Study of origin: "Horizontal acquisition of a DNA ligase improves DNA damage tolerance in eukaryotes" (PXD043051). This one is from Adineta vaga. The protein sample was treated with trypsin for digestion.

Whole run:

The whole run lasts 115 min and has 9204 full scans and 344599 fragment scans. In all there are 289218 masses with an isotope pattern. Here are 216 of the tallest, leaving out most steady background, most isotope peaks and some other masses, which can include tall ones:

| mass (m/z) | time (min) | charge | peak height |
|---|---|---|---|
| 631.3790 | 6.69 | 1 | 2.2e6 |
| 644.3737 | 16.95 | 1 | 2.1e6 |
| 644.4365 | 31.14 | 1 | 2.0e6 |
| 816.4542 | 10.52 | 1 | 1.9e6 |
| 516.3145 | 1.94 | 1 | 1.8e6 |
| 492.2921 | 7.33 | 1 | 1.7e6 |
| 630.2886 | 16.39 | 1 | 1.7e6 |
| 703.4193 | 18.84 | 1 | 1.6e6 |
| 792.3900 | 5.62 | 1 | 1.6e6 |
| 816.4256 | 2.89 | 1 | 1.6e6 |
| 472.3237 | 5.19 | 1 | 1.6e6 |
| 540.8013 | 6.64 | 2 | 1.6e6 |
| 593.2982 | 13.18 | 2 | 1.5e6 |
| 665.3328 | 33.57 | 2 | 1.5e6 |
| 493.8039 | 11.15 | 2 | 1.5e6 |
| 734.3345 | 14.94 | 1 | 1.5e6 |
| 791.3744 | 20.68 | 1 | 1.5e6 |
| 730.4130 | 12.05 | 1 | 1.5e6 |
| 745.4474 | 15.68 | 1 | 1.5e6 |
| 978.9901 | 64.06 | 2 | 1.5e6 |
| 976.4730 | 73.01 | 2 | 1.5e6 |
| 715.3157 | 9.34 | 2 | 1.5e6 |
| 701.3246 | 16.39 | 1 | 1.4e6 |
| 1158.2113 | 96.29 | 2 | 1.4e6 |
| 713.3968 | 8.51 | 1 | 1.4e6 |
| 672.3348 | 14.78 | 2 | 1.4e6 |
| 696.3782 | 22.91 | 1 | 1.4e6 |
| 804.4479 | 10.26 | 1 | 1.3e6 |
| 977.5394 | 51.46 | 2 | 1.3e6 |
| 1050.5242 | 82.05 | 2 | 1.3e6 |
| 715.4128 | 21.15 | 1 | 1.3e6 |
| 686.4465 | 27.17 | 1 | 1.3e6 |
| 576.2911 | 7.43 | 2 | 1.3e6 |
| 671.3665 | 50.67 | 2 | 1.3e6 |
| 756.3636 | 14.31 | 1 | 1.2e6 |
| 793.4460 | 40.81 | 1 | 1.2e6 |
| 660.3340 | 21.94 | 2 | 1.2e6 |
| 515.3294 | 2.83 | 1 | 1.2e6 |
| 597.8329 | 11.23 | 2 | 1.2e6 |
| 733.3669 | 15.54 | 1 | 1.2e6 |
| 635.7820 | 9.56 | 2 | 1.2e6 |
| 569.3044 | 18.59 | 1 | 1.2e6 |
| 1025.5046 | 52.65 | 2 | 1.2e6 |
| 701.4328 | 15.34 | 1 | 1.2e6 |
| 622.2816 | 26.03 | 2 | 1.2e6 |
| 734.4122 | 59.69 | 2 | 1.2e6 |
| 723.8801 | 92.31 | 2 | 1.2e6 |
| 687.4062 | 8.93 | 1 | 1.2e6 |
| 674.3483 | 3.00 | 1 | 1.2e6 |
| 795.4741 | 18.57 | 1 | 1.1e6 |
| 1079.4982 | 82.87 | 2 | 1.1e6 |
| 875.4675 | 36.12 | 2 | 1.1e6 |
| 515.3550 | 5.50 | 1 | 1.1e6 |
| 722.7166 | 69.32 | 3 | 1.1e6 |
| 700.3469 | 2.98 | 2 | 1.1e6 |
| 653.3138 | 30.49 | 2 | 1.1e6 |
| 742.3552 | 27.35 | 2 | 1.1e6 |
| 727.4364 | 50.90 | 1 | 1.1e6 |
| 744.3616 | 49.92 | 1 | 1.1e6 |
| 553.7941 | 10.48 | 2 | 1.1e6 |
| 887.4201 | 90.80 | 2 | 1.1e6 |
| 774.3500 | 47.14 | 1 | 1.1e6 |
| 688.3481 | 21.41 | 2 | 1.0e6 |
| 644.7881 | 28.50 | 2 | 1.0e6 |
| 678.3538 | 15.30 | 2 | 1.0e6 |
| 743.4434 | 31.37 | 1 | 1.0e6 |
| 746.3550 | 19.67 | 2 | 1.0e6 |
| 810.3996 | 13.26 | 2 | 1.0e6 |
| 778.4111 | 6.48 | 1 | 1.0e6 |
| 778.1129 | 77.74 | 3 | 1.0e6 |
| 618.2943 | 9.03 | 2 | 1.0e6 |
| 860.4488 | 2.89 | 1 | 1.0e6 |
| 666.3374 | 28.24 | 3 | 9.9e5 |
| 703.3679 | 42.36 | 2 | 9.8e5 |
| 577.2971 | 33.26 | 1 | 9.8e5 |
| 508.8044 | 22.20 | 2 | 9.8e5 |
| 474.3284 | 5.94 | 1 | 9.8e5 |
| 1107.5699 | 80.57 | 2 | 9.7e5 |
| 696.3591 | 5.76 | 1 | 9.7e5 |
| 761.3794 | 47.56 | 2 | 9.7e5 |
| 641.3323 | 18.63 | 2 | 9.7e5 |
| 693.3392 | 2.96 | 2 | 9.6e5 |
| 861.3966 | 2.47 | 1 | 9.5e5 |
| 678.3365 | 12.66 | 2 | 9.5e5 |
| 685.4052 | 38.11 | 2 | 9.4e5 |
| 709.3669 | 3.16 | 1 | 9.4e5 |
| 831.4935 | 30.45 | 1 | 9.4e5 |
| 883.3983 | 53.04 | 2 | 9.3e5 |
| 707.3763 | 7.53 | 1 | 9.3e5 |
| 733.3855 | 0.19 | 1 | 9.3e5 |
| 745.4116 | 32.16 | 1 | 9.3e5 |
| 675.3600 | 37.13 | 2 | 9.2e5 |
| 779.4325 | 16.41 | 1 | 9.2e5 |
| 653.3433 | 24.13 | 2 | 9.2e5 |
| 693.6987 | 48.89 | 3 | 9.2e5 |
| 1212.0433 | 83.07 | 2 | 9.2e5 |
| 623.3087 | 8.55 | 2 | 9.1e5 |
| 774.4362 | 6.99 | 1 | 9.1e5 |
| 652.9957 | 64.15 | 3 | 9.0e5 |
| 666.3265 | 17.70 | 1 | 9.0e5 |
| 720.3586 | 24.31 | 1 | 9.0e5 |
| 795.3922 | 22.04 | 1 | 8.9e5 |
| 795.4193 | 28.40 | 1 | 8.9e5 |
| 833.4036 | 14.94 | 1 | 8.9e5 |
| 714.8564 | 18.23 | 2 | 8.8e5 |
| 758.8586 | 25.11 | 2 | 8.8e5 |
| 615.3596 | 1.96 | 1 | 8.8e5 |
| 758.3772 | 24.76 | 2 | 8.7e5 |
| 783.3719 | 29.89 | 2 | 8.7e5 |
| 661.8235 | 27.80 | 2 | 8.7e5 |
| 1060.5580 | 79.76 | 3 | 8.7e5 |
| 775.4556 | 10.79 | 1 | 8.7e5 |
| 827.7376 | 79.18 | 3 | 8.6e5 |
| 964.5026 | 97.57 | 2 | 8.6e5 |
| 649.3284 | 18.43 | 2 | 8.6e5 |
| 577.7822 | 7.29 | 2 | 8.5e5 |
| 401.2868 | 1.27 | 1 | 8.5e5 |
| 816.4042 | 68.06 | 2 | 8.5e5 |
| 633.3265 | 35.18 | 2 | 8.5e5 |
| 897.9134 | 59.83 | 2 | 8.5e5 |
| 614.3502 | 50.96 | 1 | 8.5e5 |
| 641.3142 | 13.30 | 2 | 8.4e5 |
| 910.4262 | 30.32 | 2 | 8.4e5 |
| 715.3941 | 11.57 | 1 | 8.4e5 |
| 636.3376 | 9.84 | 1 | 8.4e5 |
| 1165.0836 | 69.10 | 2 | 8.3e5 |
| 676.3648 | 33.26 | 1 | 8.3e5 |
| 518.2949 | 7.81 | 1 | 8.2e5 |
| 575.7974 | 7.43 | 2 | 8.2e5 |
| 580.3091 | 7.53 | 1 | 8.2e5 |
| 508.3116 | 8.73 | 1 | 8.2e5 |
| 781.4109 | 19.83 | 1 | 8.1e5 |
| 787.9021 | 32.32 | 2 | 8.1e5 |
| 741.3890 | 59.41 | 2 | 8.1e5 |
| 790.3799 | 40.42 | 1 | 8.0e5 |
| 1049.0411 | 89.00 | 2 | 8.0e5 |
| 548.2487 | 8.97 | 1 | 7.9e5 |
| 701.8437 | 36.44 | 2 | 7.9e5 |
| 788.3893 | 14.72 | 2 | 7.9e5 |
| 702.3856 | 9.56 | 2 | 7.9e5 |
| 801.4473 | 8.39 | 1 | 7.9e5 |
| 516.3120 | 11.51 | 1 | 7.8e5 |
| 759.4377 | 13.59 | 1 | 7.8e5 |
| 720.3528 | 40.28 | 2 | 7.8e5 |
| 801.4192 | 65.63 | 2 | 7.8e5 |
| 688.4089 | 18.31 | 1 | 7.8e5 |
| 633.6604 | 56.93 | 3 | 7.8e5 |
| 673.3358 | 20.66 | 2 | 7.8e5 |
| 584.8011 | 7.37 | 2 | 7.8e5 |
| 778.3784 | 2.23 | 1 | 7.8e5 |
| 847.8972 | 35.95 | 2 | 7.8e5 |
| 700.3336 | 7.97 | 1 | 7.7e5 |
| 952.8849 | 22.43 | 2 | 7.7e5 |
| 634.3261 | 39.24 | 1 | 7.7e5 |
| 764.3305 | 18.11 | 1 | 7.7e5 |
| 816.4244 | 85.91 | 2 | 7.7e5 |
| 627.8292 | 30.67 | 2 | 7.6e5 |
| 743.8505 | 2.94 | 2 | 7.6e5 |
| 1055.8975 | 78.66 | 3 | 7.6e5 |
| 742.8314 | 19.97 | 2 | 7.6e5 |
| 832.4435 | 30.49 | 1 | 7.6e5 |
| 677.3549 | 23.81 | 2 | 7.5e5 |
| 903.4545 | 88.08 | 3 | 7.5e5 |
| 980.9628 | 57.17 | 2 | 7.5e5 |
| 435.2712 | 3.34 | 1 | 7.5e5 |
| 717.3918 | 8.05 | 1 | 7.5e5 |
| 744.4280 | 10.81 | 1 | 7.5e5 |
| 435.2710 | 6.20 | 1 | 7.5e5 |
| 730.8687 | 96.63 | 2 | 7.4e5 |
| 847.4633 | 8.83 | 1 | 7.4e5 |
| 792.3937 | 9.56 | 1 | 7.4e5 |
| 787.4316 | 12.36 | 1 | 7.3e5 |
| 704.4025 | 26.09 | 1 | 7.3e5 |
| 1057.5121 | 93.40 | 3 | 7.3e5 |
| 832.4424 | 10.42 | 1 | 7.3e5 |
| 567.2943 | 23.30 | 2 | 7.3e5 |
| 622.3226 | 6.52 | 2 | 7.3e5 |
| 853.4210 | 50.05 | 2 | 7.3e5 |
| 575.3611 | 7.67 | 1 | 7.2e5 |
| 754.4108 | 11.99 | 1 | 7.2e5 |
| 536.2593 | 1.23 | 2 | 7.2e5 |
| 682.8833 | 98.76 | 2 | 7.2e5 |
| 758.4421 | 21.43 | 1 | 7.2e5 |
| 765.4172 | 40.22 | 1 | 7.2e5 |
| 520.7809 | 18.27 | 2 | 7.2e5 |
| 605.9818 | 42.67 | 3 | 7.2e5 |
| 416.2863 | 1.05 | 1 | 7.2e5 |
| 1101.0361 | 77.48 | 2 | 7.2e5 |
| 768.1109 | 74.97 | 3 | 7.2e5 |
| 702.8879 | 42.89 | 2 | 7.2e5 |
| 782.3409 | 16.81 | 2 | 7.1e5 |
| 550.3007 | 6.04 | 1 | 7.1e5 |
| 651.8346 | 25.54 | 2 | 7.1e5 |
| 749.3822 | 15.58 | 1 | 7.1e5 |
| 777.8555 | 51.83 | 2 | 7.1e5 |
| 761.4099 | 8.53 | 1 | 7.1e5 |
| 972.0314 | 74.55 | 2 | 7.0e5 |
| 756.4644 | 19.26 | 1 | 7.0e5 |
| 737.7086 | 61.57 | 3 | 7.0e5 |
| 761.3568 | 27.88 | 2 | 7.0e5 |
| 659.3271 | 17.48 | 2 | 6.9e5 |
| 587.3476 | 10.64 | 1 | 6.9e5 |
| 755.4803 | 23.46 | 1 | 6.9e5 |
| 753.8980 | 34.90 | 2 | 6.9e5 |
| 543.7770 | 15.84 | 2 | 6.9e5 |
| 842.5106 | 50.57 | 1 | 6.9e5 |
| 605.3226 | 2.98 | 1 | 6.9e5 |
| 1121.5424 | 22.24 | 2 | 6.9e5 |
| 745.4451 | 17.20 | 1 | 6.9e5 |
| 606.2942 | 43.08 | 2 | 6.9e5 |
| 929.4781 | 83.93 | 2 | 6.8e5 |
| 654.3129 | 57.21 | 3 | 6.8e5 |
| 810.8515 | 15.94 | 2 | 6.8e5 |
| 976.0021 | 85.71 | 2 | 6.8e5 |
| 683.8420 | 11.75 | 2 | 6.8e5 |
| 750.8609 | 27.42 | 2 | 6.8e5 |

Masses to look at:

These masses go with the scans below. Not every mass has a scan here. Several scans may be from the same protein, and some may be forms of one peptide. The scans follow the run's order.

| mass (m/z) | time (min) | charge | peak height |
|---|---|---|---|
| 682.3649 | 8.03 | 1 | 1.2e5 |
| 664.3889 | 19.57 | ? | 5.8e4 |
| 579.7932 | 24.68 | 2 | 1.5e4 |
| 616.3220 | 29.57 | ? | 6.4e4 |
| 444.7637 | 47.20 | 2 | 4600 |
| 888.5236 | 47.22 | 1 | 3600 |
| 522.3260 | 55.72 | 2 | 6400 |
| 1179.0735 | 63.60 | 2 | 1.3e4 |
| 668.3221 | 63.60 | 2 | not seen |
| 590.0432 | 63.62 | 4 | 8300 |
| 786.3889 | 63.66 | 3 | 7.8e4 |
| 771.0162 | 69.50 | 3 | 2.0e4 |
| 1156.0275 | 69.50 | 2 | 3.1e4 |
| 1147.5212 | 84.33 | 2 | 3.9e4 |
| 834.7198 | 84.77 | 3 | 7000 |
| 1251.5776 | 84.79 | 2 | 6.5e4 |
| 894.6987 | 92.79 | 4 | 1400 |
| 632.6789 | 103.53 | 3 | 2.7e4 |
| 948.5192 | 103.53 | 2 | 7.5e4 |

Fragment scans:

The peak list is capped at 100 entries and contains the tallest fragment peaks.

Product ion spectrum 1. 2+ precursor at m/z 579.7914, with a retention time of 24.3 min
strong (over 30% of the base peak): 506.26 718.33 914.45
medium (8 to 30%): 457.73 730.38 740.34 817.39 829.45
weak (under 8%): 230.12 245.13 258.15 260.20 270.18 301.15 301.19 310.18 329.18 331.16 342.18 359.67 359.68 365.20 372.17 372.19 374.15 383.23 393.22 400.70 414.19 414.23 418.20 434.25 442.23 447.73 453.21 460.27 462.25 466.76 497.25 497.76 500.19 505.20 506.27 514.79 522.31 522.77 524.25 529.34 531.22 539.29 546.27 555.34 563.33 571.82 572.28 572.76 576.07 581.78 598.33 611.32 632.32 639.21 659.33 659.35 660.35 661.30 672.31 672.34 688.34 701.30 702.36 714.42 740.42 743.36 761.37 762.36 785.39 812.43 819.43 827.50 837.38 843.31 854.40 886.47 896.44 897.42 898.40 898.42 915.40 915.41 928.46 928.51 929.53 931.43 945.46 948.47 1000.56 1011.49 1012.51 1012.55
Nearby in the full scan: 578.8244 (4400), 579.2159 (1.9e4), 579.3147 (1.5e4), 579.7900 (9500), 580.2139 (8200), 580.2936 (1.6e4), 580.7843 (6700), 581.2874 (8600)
Fragment annotation:
| m/z | ion |
|---|---|
| 453.21 | y3 +YDR |
| 524.25 | y4 +A |
| 661.30 | y5 +H |
| 331.16 | y5 2+ |
| 718.33 | y6 +G |
| 359.67 | y6 2+ |
| 817.39 | y7 +V |
| 914.45 | y8 +P |
| 457.73 | y8 2+ |
| 1011.49 | y9 +P |
| 506.26 | y9 2+ |
| 245.13 | b2 +FP |
| 342.18 | b3 +P |
| 701.30 | y6-NH3 |
| 896.44 | y8-H2O |
| 897.42 | y8-NH3 |
| 497.25 | y9-H2O 2+ |
| 365.20 | VGHA internal |
| 372.17 | HAY internal |
| 462.25 | PVGHA internal |
Assignment: FPPVGHAYDR
Reliability: 0.99
Protein: Purine nucleoside phosphorylase (XAT740_LOCUS20147, A0A814RNK1, Adineta ricciae)
Likely co-fragmented peptide: IVGWYHTGPK (2+), giving y3 301.19, y5 539.29, y6 702.36, y8 945.46

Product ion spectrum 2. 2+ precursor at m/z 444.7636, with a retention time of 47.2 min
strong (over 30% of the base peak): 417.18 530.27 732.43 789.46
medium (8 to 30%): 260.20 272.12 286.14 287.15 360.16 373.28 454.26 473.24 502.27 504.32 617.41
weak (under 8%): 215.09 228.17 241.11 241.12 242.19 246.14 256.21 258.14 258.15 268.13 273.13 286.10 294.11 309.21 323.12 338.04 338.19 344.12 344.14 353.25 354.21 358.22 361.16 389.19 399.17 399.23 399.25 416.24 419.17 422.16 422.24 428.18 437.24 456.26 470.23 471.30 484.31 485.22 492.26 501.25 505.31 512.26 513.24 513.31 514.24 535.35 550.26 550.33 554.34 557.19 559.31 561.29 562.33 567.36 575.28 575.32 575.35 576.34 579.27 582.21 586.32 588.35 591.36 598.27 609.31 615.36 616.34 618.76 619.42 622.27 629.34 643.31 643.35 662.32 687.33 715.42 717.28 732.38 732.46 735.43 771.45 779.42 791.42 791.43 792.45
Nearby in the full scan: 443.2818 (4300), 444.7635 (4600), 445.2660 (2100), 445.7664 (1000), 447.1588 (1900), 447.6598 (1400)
Fragment annotation:
| m/z | ion |
|---|---|
| 260.20 | y2 +IK |
| 373.28 | y3 +L |
| 504.32 | y4 +M |
| 617.41 | y5 +I |
| 309.21 | y5 2+ |
| 732.43 | y6 +D |
| 789.46 | y7 +G |
| 272.12 | b3 +VGD |
| 629.34 | b6 +IML |
| 242.19 | y2-H2O |
| 771.45 | y7-H2O |
| 286.14 | GDI internal |
| 358.22 | IML internal |
| 360.16 | DIM internal |
| 417.18 | GDIM internal |
| 471.30 | IMLI internal |
| 473.24 | DIML internal |
Assignment: VGDIMLIK
Reliability: 0.99
Protein: Purine nucleoside phosphorylase (XAT740_LOCUS20147, A0A814RNK1, Adineta ricciae)

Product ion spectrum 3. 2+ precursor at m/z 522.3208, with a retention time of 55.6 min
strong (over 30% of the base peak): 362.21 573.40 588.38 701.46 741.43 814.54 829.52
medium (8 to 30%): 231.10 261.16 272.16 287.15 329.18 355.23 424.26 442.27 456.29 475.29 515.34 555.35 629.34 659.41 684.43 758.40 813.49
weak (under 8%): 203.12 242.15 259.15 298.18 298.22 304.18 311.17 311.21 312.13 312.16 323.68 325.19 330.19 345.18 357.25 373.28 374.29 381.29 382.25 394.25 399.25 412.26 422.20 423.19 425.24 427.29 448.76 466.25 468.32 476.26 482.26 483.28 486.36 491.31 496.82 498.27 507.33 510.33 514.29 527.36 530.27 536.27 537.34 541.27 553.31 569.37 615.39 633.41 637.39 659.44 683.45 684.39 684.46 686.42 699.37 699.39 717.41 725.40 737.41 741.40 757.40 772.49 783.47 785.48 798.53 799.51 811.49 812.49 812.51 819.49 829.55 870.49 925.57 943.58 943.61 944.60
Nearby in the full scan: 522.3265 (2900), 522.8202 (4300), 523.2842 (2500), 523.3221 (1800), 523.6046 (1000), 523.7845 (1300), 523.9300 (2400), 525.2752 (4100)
Fragment annotation:
| m/z | ion |
|---|---|
| 261.16 | y2 +NK |
| 362.21 | y3 +T |
| 475.29 | y4 +I |
| 588.38 | y5 +L |
| 659.41 | y6 +A |
| 772.49 | y7 +L |
| 829.52 | y8 +G |
| 272.16 | b3 +TLG |
| 456.29 | b5 +LA |
| 569.37 | b6 +L |
| 345.18 | y3-NH3 |
| 811.49 | y8-H2O |
| 812.49 | y8-NH3 |
| 925.57 | y9-NH3 |
| 242.15 | GLA internal |
| 298.22 | LAL internal |
| 355.23 | LGLA internal |
| 442.27 | LITN internal |
Assignment: TLGLALITNK
Reliability: 0.90
Protein: Purine nucleoside phosphorylase (XAT740_LOCUS20147, A0A814RNK1, Adineta ricciae)

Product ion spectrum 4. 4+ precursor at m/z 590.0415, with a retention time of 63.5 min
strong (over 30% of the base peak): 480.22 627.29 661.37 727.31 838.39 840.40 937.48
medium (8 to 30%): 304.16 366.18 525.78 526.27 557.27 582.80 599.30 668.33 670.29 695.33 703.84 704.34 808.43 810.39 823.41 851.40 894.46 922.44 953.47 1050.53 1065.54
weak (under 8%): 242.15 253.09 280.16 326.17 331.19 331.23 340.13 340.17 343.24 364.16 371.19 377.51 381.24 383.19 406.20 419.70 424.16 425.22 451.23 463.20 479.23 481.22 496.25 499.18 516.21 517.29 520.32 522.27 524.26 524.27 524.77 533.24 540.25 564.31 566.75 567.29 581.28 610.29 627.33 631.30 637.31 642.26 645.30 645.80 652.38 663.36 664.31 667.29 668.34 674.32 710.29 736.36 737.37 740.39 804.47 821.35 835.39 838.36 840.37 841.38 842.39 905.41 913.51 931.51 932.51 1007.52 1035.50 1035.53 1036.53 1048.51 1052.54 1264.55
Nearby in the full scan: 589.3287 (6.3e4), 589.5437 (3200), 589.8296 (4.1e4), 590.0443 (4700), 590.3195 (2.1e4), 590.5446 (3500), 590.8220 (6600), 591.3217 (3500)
Fragment annotation:
| m/z | ion |
|---|---|
| 304.16 | y2 +ER |
| 533.24 | y4 +ND |
| 670.29 | y5 +H |
| 727.31 | y6 +G |
| 364.16 | y6 2+ |
| 840.40 | y7 +I |
| 953.47 | y8 +L |
| 1050.53 | y9 +P |
| 525.78 | y9 2+ |
| 668.33 | y12 2+ +GNN |
| 703.84 | y13 2+ +A |
| 253.09 | b2 +DH |
| 366.18 | b3 +L |
| 480.22 | b4 +N |
| 627.29 | b5 +F |
| 838.39 | b7 +PN |
| 419.70 | b7 2+ |
| 516.21 | y4-NH3 |
| 710.29 | y6-NH3 |
| 631.30 | y11-NH3 2+ |
| 695.33 | y13-NH3 2+ |
| 463.20 | b4-NH3 |
| 821.35 | b7-NH3 |
| 645.30 | b12-H2O 2+ |
| 645.80 | b12-NH3 2+ |
| 599.30 | a5 |
| 810.39 | a7 |
| 242.15 | LAG internal |
| 424.16 | GHND internal |
| 567.29 | PNLAGN internal |
Assignment: DHLNFPNLAGNNPLIGHNDER
Reliability: 0.99
Protein: Purine nucleoside phosphorylase (XAT740_LOCUS20147, A0A814RNK1, Adineta ricciae)

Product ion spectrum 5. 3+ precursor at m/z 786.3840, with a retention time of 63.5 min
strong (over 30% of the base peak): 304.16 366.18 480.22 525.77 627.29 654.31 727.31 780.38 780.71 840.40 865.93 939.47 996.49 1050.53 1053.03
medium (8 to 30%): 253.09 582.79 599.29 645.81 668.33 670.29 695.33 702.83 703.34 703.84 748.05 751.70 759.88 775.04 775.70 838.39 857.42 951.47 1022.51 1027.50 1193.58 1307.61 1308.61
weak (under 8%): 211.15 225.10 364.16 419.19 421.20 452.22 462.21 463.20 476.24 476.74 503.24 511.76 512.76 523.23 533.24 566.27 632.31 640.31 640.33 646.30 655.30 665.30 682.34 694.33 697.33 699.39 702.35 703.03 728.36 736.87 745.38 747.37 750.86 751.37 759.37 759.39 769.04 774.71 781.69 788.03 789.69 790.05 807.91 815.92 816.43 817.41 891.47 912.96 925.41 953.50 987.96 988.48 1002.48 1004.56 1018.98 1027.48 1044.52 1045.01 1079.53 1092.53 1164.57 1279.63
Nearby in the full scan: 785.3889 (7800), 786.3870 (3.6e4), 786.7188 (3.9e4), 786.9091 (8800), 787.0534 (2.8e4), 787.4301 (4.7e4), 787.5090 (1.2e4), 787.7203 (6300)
The same neutral mass as scan 4, in a different charge state and at about the same time. Recurring here: that scan's y5, y6, y6 2+, y7, y9, y9 2+, y12 2+ and y13 2+.
Fragment annotation:
| m/z | ion |
|---|---|
| 304.16 | y2 +ER |
| 419.19 | y3 +D |
| 533.24 | y4 +N |
| 670.29 | y5 +H |
| 727.31 | y6 +G |
| 364.16 | y6 2+ |
| 840.40 | y7 +I |
| 953.50 | y8 +L |
| 1050.53 | y9 +P |
| 525.77 | y9 2+ |
| 1164.57 | y10 +N |
| 582.79 | y10 2+ |
| 668.33 | y12 2+ +GN |
| 703.84 | y13 2+ +A |
| 817.41 | y15 2+ +NL |
| 865.93 | y16 2+ +P |
| 939.47 | y17 2+ +F |
| 996.49 | y18 2+ +N |
| 1053.03 | y19 2+ +L |
| 702.35 | y19 3+ |
| 748.05 | y20 3+ +H |
| 253.09 | b2 +DH |
| 366.18 | b3 +L |
| 480.22 | b4 +N |
| 627.29 | b5 +F |
| 838.39 | b7 +PN |
| 951.47 | b8 +L |
| 476.24 | b8 2+ |
| 1022.51 | b9 +A |
| 511.76 | b9 2+ |
| 1079.53 | b10 +G |
| 1193.58 | b11 +N |
| 1307.61 | b12 +N |
| 654.31 | b12 2+ |
| 702.83 | b13 2+ +P |
| 759.39 | b14 2+ +L |
| 815.92 | b15 2+ +I |
| 912.96 | b17 2+ +GH |
| 1027.50 | b19 2+ +ND |
| 695.33 | y13-NH3 2+ |
| 857.42 | y16-NH3 2+ |
| 987.96 | y18-NH3 2+ |
| 1044.52 | y19-NH3 2+ |
| 462.21 | b4-H2O |
| 503.24 | b9-NH3 2+ |
| 645.81 | b12-NH3 2+ |
| 694.33 | b13-NH3 2+ |
| 750.86 | b14-NH3 2+ |
| 1018.98 | b19-NH3 2+ |
| 225.10 | a2 |
| 599.29 | a5 |
| 780.38 | prec-H2O 3+ |
| 780.71 | prec-NH3 3+ |
| 703.34 | b13 2+ iso1 |
| 751.37 | b14-NH3 2+ iso1 |
| 816.43 | b15 2+ iso1 |
| 1308.61 | b12 iso1 |
Assignment: DHLNFPNLAGNNPLIGHNDER
Reliability: 0.99
Protein: Purine nucleoside phosphorylase (XAT740_LOCUS20147, A0A814RNK1, Adineta ricciae)

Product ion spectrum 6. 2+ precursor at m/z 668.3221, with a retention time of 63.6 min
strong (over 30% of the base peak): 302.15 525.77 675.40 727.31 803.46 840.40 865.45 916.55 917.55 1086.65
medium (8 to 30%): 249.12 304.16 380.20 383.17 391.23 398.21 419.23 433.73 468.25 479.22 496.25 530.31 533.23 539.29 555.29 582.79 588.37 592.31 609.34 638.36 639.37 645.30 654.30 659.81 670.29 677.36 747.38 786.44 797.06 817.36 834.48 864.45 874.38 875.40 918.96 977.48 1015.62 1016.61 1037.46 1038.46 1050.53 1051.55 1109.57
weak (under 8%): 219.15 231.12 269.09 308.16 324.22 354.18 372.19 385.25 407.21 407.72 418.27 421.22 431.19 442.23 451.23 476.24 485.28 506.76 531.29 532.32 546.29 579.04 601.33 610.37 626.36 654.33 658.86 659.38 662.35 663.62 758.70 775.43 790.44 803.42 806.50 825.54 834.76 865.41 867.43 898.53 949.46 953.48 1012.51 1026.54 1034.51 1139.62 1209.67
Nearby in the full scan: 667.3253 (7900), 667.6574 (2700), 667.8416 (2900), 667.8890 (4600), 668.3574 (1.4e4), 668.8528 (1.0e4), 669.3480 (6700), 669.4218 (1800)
Relative to scan 5, this peptide measures about 1021.50 Da lighter. Shared peaks include that scan's y4, y5, y6, y7, y8, y9, y9 2+ and y10 2+.
Fragment annotation:
| m/z | ion |
|---|---|
| 304.16 | y2 +ER |
| 533.23 | y4 +ND |
| 670.29 | y5 +H |
| 727.31 | y6 +G |
| 840.40 | y7 +I |
| 953.48 | y8 +L |
| 1050.53 | y9 +P |
| 525.77 | y9 2+ |
| 582.79 | y10 2+ +N |
| 383.17 | b4 |
| 496.25 | b5 +L |
| 609.34 | b6 +I |
| 803.42 | b8 +GH |
| 269.09 | b3-NH3 |
| 479.22 | b5-NH3 |
| 592.31 | b6-NH3 |
| 775.43 | a8 |
| 659.81 | prec-NH3 2+ |
Assignment: GNNPLIGHNDER
Reliability: 0.99
Protein: Purine nucleoside phosphorylase (XAT740_LOCUS20147, A0A814RNK1, Adineta ricciae)

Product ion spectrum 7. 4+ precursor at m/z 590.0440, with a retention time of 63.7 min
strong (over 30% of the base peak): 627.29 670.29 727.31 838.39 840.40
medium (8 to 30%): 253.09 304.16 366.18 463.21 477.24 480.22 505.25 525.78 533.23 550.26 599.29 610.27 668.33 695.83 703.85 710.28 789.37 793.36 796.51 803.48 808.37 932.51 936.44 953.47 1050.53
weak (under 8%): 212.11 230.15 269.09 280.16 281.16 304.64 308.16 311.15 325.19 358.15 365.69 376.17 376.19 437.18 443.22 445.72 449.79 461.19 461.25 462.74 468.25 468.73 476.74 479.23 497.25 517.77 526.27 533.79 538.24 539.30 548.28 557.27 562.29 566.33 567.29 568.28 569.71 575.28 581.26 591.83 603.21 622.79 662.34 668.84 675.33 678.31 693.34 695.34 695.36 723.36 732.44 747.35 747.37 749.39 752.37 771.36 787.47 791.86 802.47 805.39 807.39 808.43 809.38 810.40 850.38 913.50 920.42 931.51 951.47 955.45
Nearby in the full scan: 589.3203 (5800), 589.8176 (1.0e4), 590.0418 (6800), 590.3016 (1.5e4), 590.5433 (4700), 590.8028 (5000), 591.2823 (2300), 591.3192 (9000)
The same precursor as scan 4 and at about the same time. The peaks in common include scan 4's y5, y6, y7, y8, y9, y9 2+, y12 2+ and y13 2+.
Fragment annotation:
| m/z | ion |
|---|---|
| 304.16 | y2 +ER |
| 533.23 | y4 +ND |
| 670.29 | y5 +H |
| 727.31 | y6 +G |
| 840.40 | y7 +I |
| 953.47 | y8 +L |
| 477.24 | y8 2+ |
| 1050.53 | y9 +P |
| 525.78 | y9 2+ |
| 668.33 | y12 2+ +GNN |
| 703.85 | y13 2+ +A |
| 253.09 | b2 +DH |
| 366.18 | b3 +L |
| 480.22 | b4 +N |
| 627.29 | b5 +F |
| 838.39 | b7 +PN |
| 951.47 | b8 +L |
| 710.28 | y6-NH3 |
| 936.44 | y8-NH3 |
| 468.73 | y8-NH3 2+ |
| 695.34 | y13-NH3 2+ |
| 610.27 | b5-NH3 |
| 599.29 | a5 |
| 325.19 | PNL internal |
| 567.29 | PNLAGN internal |
Assignment: DHLNFPNLAGNNPLIGHNDER
Reliability: 0.99
Protein: Purine nucleoside phosphorylase (XAT740_LOCUS20147, A0A814RNK1, Adineta ricciae)

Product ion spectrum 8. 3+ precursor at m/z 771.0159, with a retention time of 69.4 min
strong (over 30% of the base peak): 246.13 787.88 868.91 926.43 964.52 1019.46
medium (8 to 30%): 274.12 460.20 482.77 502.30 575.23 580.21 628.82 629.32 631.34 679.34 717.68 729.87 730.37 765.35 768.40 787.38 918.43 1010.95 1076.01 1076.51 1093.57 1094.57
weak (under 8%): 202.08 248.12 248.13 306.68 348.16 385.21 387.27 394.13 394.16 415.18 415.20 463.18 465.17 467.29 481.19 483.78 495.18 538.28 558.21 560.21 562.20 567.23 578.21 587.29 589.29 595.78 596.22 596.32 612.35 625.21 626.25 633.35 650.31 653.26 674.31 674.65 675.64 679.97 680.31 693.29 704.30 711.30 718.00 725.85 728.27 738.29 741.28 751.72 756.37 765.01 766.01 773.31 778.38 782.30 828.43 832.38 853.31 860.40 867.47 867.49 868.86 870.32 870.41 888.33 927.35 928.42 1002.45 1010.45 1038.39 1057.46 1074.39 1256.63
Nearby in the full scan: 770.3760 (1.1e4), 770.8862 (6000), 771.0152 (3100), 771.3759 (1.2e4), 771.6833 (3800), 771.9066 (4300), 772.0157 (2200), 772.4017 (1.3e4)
Fragment annotation:
| m/z | ion |
|---|---|
| 387.27 | y3 +VIR |
| 502.30 | y4 +D |
| 631.34 | y5 +E |
| 768.40 | y6 +H |
| 867.47 | y7 +V |
| 964.52 | y8 +P |
| 482.77 | y8 2+ |
| 1093.57 | y9 +E |
| 1256.63 | y10 +Y |
| 628.82 | y10 2+ |
| 679.34 | y11 2+ +T |
| 729.87 | y12 2+ +T |
| 787.38 | y13 2+ +D |
| 868.91 | y14 2+ +Y |
| 926.43 | y15 2+ +D |
| 1019.46 | y16 2+ +W |
| 1076.01 | y17 2+ +L |
| 274.12 | b2 +C[Carbamidomethyl]L |
| 460.20 | b3 +W |
| 575.23 | b4 +D |
| 738.29 | b5 +Y |
| 853.31 | b6 +D |
| 538.28 | y9-H2O 2+ |
| 778.38 | y13-H2O 2+ |
| 860.40 | y14-NH3 2+ |
| 1010.45 | y16-H2O 2+ |
| 1010.95 | y16-NH3 2+ |
| 246.13 | a2 |
| 765.01 | prec-H2O 3+ |
| 765.35 | prec-NH3 3+ |
| 394.13 | DYD internal |
| 394.16 | TYE internal |
| 415.20 | LWD internal |
| 465.17 | WDY internal |
| 580.21 | WDYD internal |
| 629.32 | y10 2+ iso1 |
| 730.37 | y12 2+ iso1 |
| 787.88 | y13 2+ iso1 |
| 1076.51 | y17 2+ iso1 |
| 1094.57 | y9 iso1 |
Assignment: C[Carbamidomethyl]LWDYDTTYEPVHEDVIR
Reliability: 0.99
Protein: Purine nucleoside phosphorylase (XAT740_LOCUS20147, A0A814RNK1, Adineta ricciae) (or a close relative)

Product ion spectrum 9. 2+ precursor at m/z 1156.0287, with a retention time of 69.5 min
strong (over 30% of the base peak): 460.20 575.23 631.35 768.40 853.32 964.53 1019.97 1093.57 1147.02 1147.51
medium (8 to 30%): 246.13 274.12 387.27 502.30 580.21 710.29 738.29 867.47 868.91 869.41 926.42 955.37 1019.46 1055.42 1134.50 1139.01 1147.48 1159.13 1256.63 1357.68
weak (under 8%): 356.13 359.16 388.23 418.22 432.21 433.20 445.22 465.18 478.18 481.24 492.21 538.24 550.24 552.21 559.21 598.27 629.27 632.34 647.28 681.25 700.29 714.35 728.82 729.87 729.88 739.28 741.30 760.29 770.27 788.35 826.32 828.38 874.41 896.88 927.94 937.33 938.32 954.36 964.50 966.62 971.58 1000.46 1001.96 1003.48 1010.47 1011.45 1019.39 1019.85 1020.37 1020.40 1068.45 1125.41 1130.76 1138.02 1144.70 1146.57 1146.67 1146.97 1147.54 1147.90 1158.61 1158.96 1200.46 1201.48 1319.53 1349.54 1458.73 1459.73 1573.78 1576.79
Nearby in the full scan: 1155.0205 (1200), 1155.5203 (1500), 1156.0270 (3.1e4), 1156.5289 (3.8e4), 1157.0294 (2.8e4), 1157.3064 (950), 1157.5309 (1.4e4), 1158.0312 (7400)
The same neutral mass as scan 8, at another charge and at about the same time. Shared peaks include scan 8's y7, y8, y9, y10, y12 2+, y14 2+, y15 2+ and y16 2+.
Fragment annotation:
| m/z | ion |
|---|---|
| 387.27 | y3 +VIR |
| 502.30 | y4 +D |
| 631.35 | y5 +E |
| 768.40 | y6 +H |
| 867.47 | y7 +V |
| 964.53 | y8 +P |
| 1093.57 | y9 +E |
| 1256.63 | y10 +Y |
| 1357.68 | y11 +T |
| 1458.73 | y12 +T |
| 729.87 | y12 2+ |
| 1573.78 | y13 +D |
| 868.91 | y14 2+ +Y |
| 926.42 | y15 2+ +D |
| 1019.46 | y16 2+ +W |
| 274.12 | b2 +C[Carbamidomethyl]L |
| 460.20 | b3 +W |
| 575.23 | b4 +D |
| 738.29 | b5 +Y |
| 853.32 | b6 +D |
| 954.36 | b7 +T |
| 1055.42 | b8 +T |
| 1010.47 | y16-H2O 2+ |
| 1200.46 | b9-H2O |
| 246.13 | a2 |
| 432.21 | a3 |
| 710.29 | a5 |
| 1147.02 | prec-H2O 2+ |
| 1147.51 | prec-NH3 2+ |
| 465.18 | WDY internal |
| 580.21 | WDYD internal |
| 869.41 | y14 2+ iso1 |
| 1459.73 | y12 iso1 |
Assignment: C[Carbamidomethyl]LWDYDTTYEPVHEDVIR
Reliability: 0.99
Protein: Purine nucleoside phosphorylase (XAT740_LOCUS20147, A0A814RNK1, Adineta ricciae) (or a close relative)

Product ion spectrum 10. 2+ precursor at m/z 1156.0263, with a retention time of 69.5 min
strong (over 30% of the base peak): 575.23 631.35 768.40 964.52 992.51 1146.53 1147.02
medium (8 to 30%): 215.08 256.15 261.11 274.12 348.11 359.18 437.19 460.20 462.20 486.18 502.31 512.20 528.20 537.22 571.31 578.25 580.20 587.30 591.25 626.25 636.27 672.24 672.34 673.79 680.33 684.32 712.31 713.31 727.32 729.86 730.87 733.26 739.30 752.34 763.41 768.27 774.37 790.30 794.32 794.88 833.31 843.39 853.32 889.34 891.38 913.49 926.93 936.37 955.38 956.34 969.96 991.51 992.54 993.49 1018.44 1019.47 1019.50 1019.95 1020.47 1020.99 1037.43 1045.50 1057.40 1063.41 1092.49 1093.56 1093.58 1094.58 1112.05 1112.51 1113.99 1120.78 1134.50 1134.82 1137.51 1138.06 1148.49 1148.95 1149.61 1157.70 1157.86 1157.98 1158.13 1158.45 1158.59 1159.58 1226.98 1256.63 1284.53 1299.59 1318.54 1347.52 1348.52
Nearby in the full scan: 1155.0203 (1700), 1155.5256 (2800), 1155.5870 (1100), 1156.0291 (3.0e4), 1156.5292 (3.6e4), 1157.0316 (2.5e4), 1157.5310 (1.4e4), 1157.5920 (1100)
Same precursor as scan 9 and at about the same time. The peaks in common include that scan's y4, y5, y6, y8, y9, y10, y12 2+ and y16 2+.
Fragment annotation:
| m/z | ion |
|---|---|
| 502.31 | y4 |
| 631.35 | y5 +E |
| 768.40 | y6 +H |
| 964.52 | y8 +PV |
| 1093.56 | y9 +E |
| 1256.63 | y10 +Y |
| 729.86 | y12 2+ +TT |
| 1019.47 | y16 2+ |
| 274.12 | b2 +C[Carbamidomethyl]L |
| 460.20 | b3 +W |
| 575.23 | b4 +D |
| 853.32 | b6 +YD |
| 1347.52 | b10 |
| 936.37 | b7-H2O |
| 1147.02 | prec-H2O 2+ |
| 578.25 | PVHED internal |
| 580.20 | WDYD internal |
| 1094.58 | y9 iso1 |
| 1348.52 | b10 iso1 |
Assignment: C[Carbamidomethyl]LWDYDTTYEPVHEDVIR
Reliability: 0.99
Protein: Purine nucleoside phosphorylase (XAT740_LOCUS20147, A0A814RNK1, Adineta ricciae) (or a close relative)

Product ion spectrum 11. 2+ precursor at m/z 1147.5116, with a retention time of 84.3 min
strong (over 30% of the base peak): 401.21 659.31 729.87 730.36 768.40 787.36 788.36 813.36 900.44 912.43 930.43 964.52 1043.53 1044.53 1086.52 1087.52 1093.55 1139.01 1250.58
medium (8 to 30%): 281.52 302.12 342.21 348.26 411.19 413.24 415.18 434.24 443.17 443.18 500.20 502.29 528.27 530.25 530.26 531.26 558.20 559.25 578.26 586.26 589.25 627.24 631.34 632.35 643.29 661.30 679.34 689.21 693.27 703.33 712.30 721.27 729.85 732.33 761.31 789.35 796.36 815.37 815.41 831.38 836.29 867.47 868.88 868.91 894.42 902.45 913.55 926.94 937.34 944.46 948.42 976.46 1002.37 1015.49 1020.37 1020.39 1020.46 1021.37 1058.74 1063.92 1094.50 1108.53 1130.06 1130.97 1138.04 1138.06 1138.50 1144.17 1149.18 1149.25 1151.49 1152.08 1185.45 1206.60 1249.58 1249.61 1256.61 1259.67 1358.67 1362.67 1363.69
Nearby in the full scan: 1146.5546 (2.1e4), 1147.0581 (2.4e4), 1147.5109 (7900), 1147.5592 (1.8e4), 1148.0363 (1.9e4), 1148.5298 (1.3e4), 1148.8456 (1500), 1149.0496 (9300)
Compared with scan 8, the neutral mass is about 17.02 Da lighter. Shared peaks include scan 8's y6, y7, y8, y9, y10, y11 2+, y12 2+ and y14 2+. Shifted by that mass: scan 8's b3 to 443.18, b4 to 558.20, b5 to 721.27, b6 to 836.29.
Fragment annotation:
| m/z | ion |
|---|---|
| 502.29 | y4 |
| 631.34 | y5 +E |
| 768.40 | y6 +H |
| 867.47 | y7 +V |
| 964.52 | y8 +P |
| 1093.55 | y9 +E |
| 1256.61 | y10 +Y |
| 679.34 | y11 2+ +T |
| 729.87 | y12 2+ +T |
| 868.91 | y14 2+ +YD |
| 443.18 | b3 +C[Pyro-carbamidomethyl]LW |
| 558.20 | b4 +D |
| 721.27 | b5 +Y |
| 836.29 | b6 +D |
| 937.34 | b7 +T |
| 1020.37 | b8-H2O |
| 415.18 | a3 |
| 693.27 | a5 |
| 1138.50 | prec-H2O 2+ |
| 1139.01 | prec-NH3 2+ |
| 578.26 | LWDY internal |
| 730.36 | y12 2+ iso1 |
| 1021.37 | b8-H2O iso1 |
Assignment: C[Pyro-carbamidomethyl]LWDYDTTYEPVHEDVIR
Reliability: 0.70
Protein: Purine nucleoside phosphorylase (XAT740_LOCUS20147, A0A814RNK1, Adineta ricciae) (or a close relative), if the peptide is right

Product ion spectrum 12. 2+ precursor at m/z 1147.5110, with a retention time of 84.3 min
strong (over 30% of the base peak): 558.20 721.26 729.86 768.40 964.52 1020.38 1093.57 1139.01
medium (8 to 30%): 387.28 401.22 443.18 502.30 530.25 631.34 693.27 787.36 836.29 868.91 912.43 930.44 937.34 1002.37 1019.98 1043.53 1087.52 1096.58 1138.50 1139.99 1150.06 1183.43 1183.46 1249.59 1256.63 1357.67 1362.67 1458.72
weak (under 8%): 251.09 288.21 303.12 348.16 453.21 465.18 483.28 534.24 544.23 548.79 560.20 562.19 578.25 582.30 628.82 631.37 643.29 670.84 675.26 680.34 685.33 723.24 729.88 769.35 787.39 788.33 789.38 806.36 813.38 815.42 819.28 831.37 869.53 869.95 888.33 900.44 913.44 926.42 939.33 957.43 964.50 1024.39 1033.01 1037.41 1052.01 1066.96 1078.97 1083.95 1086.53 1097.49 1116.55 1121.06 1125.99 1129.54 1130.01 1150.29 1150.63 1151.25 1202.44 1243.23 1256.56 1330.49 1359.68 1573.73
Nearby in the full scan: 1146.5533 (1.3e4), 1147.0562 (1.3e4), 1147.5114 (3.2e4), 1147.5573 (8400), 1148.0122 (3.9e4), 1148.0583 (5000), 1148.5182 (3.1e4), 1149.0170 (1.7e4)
Compared with scan 8, the neutral mass is about 17.02 Da lighter. Shared peaks include scan 8's y6, y8, y9, y10, y10 2+, y12 2+, y14 2+ and y15 2+. Moved by the same mass: that scan's b3 to 443.18, b4 to 558.20, b5 to 721.26, b6 to 836.29.
Fragment annotation:
| m/z | ion |
|---|---|
| 288.21 | y2 +IR |
| 387.28 | y3 +V |
| 502.30 | y4 +D |
| 631.34 | y5 +E |
| 768.40 | y6 +H |
| 964.52 | y8 +PV |
| 1093.57 | y9 +E |
| 1256.63 | y10 +Y |
| 628.82 | y10 2+ |
| 1357.67 | y11 +T |
| 1458.72 | y12 +T |
| 729.86 | y12 2+ |
| 1573.73 | y13 +D |
| 868.91 | y14 2+ +Y |
| 926.42 | y15 2+ +D |
| 443.18 | b3 +C[Pyro-carbamidomethyl]LW |
| 558.20 | b4 +D |
| 721.26 | b5 +Y |
| 836.29 | b6 +D |
| 937.34 | b7 +T |
| 1330.49 | b10 +TYE |
| 670.84 | y11-NH3 2+ |
| 1020.38 | b8-H2O |
| 1183.43 | b9-H2O |
| 693.27 | a5 |
| 1138.50 | prec-H2O 2+ |
| 1139.01 | prec-NH3 2+ |
| 465.18 | WDY internal |
Assignment: C[Pyro-carbamidomethyl]LWDYDTTYEPVHEDVIR
Reliability: 0.70
Protein: Purine nucleoside phosphorylase (XAT740_LOCUS20147, A0A814RNK1, Adineta ricciae) (or a close relative), if the peptide is right

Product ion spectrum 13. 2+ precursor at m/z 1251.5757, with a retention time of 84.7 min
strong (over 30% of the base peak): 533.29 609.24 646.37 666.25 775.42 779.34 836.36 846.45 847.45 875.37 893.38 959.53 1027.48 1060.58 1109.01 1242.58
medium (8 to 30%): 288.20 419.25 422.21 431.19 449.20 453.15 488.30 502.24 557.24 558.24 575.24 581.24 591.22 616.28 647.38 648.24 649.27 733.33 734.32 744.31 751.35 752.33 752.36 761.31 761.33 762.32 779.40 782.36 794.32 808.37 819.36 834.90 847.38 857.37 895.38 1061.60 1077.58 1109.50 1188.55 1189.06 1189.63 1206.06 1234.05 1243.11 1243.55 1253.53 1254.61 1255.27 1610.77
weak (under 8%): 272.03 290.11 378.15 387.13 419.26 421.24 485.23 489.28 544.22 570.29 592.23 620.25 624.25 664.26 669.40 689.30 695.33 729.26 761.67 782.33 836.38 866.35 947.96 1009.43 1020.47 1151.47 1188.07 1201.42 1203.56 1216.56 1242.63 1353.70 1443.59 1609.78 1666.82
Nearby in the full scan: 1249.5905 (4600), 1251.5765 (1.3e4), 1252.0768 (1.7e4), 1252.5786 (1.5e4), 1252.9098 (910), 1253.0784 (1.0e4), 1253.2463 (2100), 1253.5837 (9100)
Fragment annotation:
| m/z | ion |
|---|---|
| 288.20 | y2 +LR |
| 419.25 | y3 +M |
| 533.29 | y4 +N |
| 646.37 | y5 +I |
| 775.42 | y6 +E |
| 846.45 | y7 +A |
| 959.53 | y8 +I |
| 1060.58 | y9 +T |
| 1189.63 | y10 +E |
| 1609.78 | y13 +PC[Carbamidomethyl]Y |
| 1666.82 | y14 +G |
| 1027.48 | y18 2+ |
| 1109.01 | y19 2+ +Y |
| 449.20 | b4 |
| 609.24 | b5 +C[Carbamidomethyl] |
| 666.25 | b6 +G |
| 779.34 | b7 +L |
| 836.36 | b8 +G |
| 893.38 | b9 +G |
| 431.19 | b4-H2O |
| 591.22 | b5-H2O |
| 648.24 | b6-H2O |
| 761.33 | b7-H2O |
| 875.37 | b9-H2O |
| 581.24 | a5 |
| 751.35 | a7 |
| 808.37 | a8 |
| 1242.58 | prec-H2O 2+ |
Assignment: EGVYC[Carbamidomethyl]GLGGPC[Carbamidomethyl]YETIAEINMLR
Reliability: 0.99
Protein: Purine nucleoside phosphorylase (XAT740_LOCUS20147, A0A814RNK1, Adineta ricciae)

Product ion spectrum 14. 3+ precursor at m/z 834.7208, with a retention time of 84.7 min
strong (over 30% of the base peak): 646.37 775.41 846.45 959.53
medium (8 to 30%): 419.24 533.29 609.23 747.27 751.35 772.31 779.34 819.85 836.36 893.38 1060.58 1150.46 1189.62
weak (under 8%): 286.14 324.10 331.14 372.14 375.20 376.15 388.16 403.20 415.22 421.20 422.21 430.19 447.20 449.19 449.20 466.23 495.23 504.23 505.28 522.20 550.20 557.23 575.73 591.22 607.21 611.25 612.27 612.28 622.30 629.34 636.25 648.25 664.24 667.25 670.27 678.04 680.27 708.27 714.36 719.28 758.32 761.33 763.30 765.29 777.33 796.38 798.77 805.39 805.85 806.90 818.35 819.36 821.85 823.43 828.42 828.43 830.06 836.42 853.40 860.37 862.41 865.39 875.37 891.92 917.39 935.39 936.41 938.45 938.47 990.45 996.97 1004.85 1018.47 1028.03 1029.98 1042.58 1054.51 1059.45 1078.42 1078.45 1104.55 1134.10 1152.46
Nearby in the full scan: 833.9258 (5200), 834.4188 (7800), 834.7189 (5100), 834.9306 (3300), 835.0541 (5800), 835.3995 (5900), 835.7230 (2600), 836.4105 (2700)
Same neutral mass as scan 13, at another charge and at about the same time. The peaks in common include that scan's y3, y4, y5, y6, y7, y8, y9 and y10.
Fragment annotation:
| m/z | ion |
|---|---|
| 419.24 | y3 +MLR |
| 533.29 | y4 +N |
| 646.37 | y5 +I |
| 775.41 | y6 +E |
| 846.45 | y7 +A |
| 959.53 | y8 +I |
| 1060.58 | y9 +T |
| 1189.62 | y10 +E |
| 805.39 | y13 2+ +PC[Carbamidomethyl]Y |
| 862.41 | y15 2+ +GG |
| 286.14 | b3 +EGV |
| 449.20 | b4 +Y |
| 609.23 | b5 +C[Carbamidomethyl] |
| 779.34 | b7 +GL |
| 836.36 | b8 +G |
| 893.38 | b9 +G |
| 990.45 | b10 +P |
| 1150.46 | b11 +C[Carbamidomethyl] |
| 629.34 | y5-NH3 |
| 828.43 | y7-H2O |
| 415.22 | y7-NH3 2+ |
| 1042.58 | y9-H2O |
| 796.38 | y13-H2O 2+ |
| 853.40 | y15-H2O 2+ |
| 938.47 | y17-H2O 2+ |
| 1018.47 | y18-H2O 2+ |
| 591.22 | b5-H2O |
| 648.25 | b6-H2O |
| 761.33 | b7-H2O |
| 818.35 | b8-H2O |
| 875.37 | b9-H2O |
| 751.35 | a7 |
| 865.39 | a9 |
| 324.10 | YC[Carbamidomethyl] internal |
| 331.14 | C[Carbamidomethyl]GL internal |
| 372.14 | GGPC[Carbamidomethyl] internal |
| 388.16 | C[Carbamidomethyl]GLG internal |
| 550.20 | PC[Carbamidomethyl]YE internal |
Assignment: EGVYC[Carbamidomethyl]GLGGPC[Carbamidomethyl]YETIAEINMLR
Reliability: 0.99
Protein: Purine nucleoside phosphorylase (XAT740_LOCUS20147, A0A814RNK1, Adineta ricciae)

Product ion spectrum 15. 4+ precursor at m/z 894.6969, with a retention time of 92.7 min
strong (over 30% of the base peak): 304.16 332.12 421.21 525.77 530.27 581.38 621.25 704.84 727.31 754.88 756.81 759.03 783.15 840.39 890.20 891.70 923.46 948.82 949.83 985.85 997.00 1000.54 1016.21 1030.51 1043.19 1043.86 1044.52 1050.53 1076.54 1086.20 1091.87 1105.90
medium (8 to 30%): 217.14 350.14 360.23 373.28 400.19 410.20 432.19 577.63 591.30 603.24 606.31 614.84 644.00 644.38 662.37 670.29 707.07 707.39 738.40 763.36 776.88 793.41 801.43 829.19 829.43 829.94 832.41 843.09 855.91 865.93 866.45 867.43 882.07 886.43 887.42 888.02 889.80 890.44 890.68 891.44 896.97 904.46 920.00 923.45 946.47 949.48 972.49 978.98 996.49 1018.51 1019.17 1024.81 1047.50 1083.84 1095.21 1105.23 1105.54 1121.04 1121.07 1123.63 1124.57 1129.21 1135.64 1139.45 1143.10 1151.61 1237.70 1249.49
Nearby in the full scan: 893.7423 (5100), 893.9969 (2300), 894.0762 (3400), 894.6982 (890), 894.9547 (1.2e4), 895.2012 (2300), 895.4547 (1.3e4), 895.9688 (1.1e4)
Against scan 7, this peptide measures about 1218.61 Da heavier. Recurring here: scan 7's y2, y5, y6, y7, y9 and y9 2+.
Fragment annotation:
| m/z | ion |
|---|---|
| 304.16 | y2 +ER |
| 670.29 | y5 +HND |
| 727.31 | y6 +G |
| 840.39 | y7 +I |
| 1050.53 | y9 +PL |
| 525.77 | y9 2+ |
| 865.93 | y16 2+ |
| 577.63 | y16 3+ |
| 996.49 | y18 2+ +NF |
| 904.46 | y24 3+ |
| 985.85 | y26 3+ +IM |
| 1043.19 | y28 3+ +GD |
| 1105.23 | y30 3+ +SV |
| 350.14 | b3 +DFS |
| 621.25 | b6 +VGD |
| 923.46 | b16 2+ |
| 1121.07 | b20 2+ |
| 1044.52 | y19-NH3 2+ |
| 332.12 | b3-H2O |
| 603.24 | b6-H2O |
| 1076.54 | b19-H2O 2+ |
| 890.20 | prec-H2O 4+ |
| 890.44 | prec-NH3 4+ |
Assignment: DFSVGDIMLIKDHLNFPNLAGNNPLIGHNDER
Reliability: 0.90
Protein: Purine nucleoside phosphorylase (XAT740_LOCUS20147, A0A814RNK1, Adineta ricciae)

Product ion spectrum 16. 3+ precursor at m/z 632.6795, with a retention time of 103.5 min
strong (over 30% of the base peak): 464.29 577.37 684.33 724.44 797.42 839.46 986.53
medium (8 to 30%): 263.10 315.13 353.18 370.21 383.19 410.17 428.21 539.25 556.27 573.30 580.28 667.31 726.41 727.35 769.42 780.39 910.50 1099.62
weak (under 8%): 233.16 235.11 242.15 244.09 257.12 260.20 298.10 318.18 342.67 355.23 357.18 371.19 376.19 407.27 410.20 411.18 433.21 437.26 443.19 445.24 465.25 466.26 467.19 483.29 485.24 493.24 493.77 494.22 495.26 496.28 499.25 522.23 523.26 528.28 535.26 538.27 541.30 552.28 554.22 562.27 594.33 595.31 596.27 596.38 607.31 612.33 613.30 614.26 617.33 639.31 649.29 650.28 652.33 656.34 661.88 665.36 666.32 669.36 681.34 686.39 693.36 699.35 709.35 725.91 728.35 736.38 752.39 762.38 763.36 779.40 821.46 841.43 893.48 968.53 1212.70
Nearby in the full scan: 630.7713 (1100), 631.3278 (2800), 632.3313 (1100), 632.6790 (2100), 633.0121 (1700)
Fragment annotation: no assignments
Assignment: no confident match

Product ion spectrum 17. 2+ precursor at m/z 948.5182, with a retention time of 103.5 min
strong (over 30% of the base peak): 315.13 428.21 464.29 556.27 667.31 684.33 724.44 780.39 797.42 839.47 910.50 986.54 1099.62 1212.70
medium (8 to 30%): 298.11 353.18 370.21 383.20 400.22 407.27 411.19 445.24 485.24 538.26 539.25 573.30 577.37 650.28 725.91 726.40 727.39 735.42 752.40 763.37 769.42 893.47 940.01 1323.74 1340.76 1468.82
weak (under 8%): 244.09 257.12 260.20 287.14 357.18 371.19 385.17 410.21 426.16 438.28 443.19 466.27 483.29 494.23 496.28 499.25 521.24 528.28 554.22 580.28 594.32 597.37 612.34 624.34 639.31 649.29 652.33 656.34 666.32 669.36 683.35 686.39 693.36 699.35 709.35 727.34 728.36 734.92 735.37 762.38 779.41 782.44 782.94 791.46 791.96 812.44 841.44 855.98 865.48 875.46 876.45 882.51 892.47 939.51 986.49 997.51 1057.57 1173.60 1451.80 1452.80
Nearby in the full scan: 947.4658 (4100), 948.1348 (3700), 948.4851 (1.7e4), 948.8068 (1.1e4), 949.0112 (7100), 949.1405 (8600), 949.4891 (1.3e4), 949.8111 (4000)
Fragment annotation: no assignments
Assignment: no peptide assigned

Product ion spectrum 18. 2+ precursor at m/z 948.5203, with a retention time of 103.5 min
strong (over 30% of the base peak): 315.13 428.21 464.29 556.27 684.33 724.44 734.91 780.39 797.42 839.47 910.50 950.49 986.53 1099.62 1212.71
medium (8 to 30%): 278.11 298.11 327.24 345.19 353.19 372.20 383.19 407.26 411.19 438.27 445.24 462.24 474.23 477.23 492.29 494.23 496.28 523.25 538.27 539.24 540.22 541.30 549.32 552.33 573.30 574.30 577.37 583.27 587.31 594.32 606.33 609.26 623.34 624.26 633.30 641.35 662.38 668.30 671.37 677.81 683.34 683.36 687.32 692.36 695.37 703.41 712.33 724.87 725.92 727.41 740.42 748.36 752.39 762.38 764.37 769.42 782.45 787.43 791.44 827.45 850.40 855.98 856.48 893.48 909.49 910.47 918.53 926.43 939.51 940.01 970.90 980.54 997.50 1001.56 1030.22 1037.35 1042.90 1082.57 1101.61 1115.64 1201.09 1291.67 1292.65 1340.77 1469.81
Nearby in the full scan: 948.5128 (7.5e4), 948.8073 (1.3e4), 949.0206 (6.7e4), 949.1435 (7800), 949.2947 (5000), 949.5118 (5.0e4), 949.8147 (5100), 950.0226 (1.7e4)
Fragment annotation: no assignments
Assignment: none found

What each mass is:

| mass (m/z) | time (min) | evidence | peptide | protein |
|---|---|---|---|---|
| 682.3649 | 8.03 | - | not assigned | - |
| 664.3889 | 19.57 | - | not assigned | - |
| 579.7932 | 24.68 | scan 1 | FPPVGHAYDR | Purine nucleoside phosphorylase (A0A814RNK1) |
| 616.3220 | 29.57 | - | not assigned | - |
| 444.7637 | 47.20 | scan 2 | VGDIMLIK | Purine nucleoside phosphorylase (A0A814RNK1) |
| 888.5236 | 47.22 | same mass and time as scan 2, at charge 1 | VGDIMLIK | Purine nucleoside phosphorylase (A0A814RNK1) |
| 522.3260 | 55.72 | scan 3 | TLGLALITNK | Purine nucleoside phosphorylase (A0A814RNK1) |
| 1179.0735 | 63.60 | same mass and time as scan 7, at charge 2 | DHLNFPNLAGNNPLIGHNDER | Purine nucleoside phosphorylase (A0A814RNK1) |
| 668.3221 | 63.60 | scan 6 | GNNPLIGHNDER | Purine nucleoside phosphorylase (A0A814RNK1) |
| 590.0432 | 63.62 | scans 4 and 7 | DHLNFPNLAGNNPLIGHNDER | Purine nucleoside phosphorylase (A0A814RNK1) |
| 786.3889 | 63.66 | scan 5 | DHLNFPNLAGNNPLIGHNDER | Purine nucleoside phosphorylase (A0A814RNK1) |
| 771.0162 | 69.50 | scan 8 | C[Carbamidomethyl]LWDYDTTYEPVHEDVIR | Purine nucleoside phosphorylase (A0A814RNK1) (or a close relative) |
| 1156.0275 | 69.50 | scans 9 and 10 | C[Carbamidomethyl]LWDYDTTYEPVHEDVIR | Purine nucleoside phosphorylase (A0A814RNK1) (or a close relative) |
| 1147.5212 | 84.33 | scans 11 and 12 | C[Pyro-carbamidomethyl]LWDYDTTYEPVHEDVIR (uncertain) | Purine nucleoside phosphorylase (A0A814RNK1) (or a close relative), if the peptide is right |
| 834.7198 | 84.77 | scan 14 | EGVYC[Carbamidomethyl]GLGGPC[Carbamidomethyl]YETIAEINMLR | Purine nucleoside phosphorylase (A0A814RNK1) |
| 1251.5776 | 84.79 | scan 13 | EGVYC[Carbamidomethyl]GLGGPC[Carbamidomethyl]YETIAEINMLR | Purine nucleoside phosphorylase (A0A814RNK1) |
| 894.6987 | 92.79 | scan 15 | DFSVGDIMLIKDHLNFPNLAGNNPLIGHNDER | Purine nucleoside phosphorylase (A0A814RNK1) |
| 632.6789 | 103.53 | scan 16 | not assigned | - |
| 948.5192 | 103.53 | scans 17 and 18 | not assigned | - |

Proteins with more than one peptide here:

- Scans 1, 2, 3, 4, 5, 6, 7, 8, 9, 10, 13, 14 and 15: 8 peptides of Purine nucleoside phosphorylase (XAT740_LOCUS20147, A0A814RNK1, Adineta ricciae). These scans cover residues 770-801, 810-819, 838-859 and 884-911 of its 936 residues. 1 of the peptides could also come from a close relative. Scans 11 and 12 may belong here too.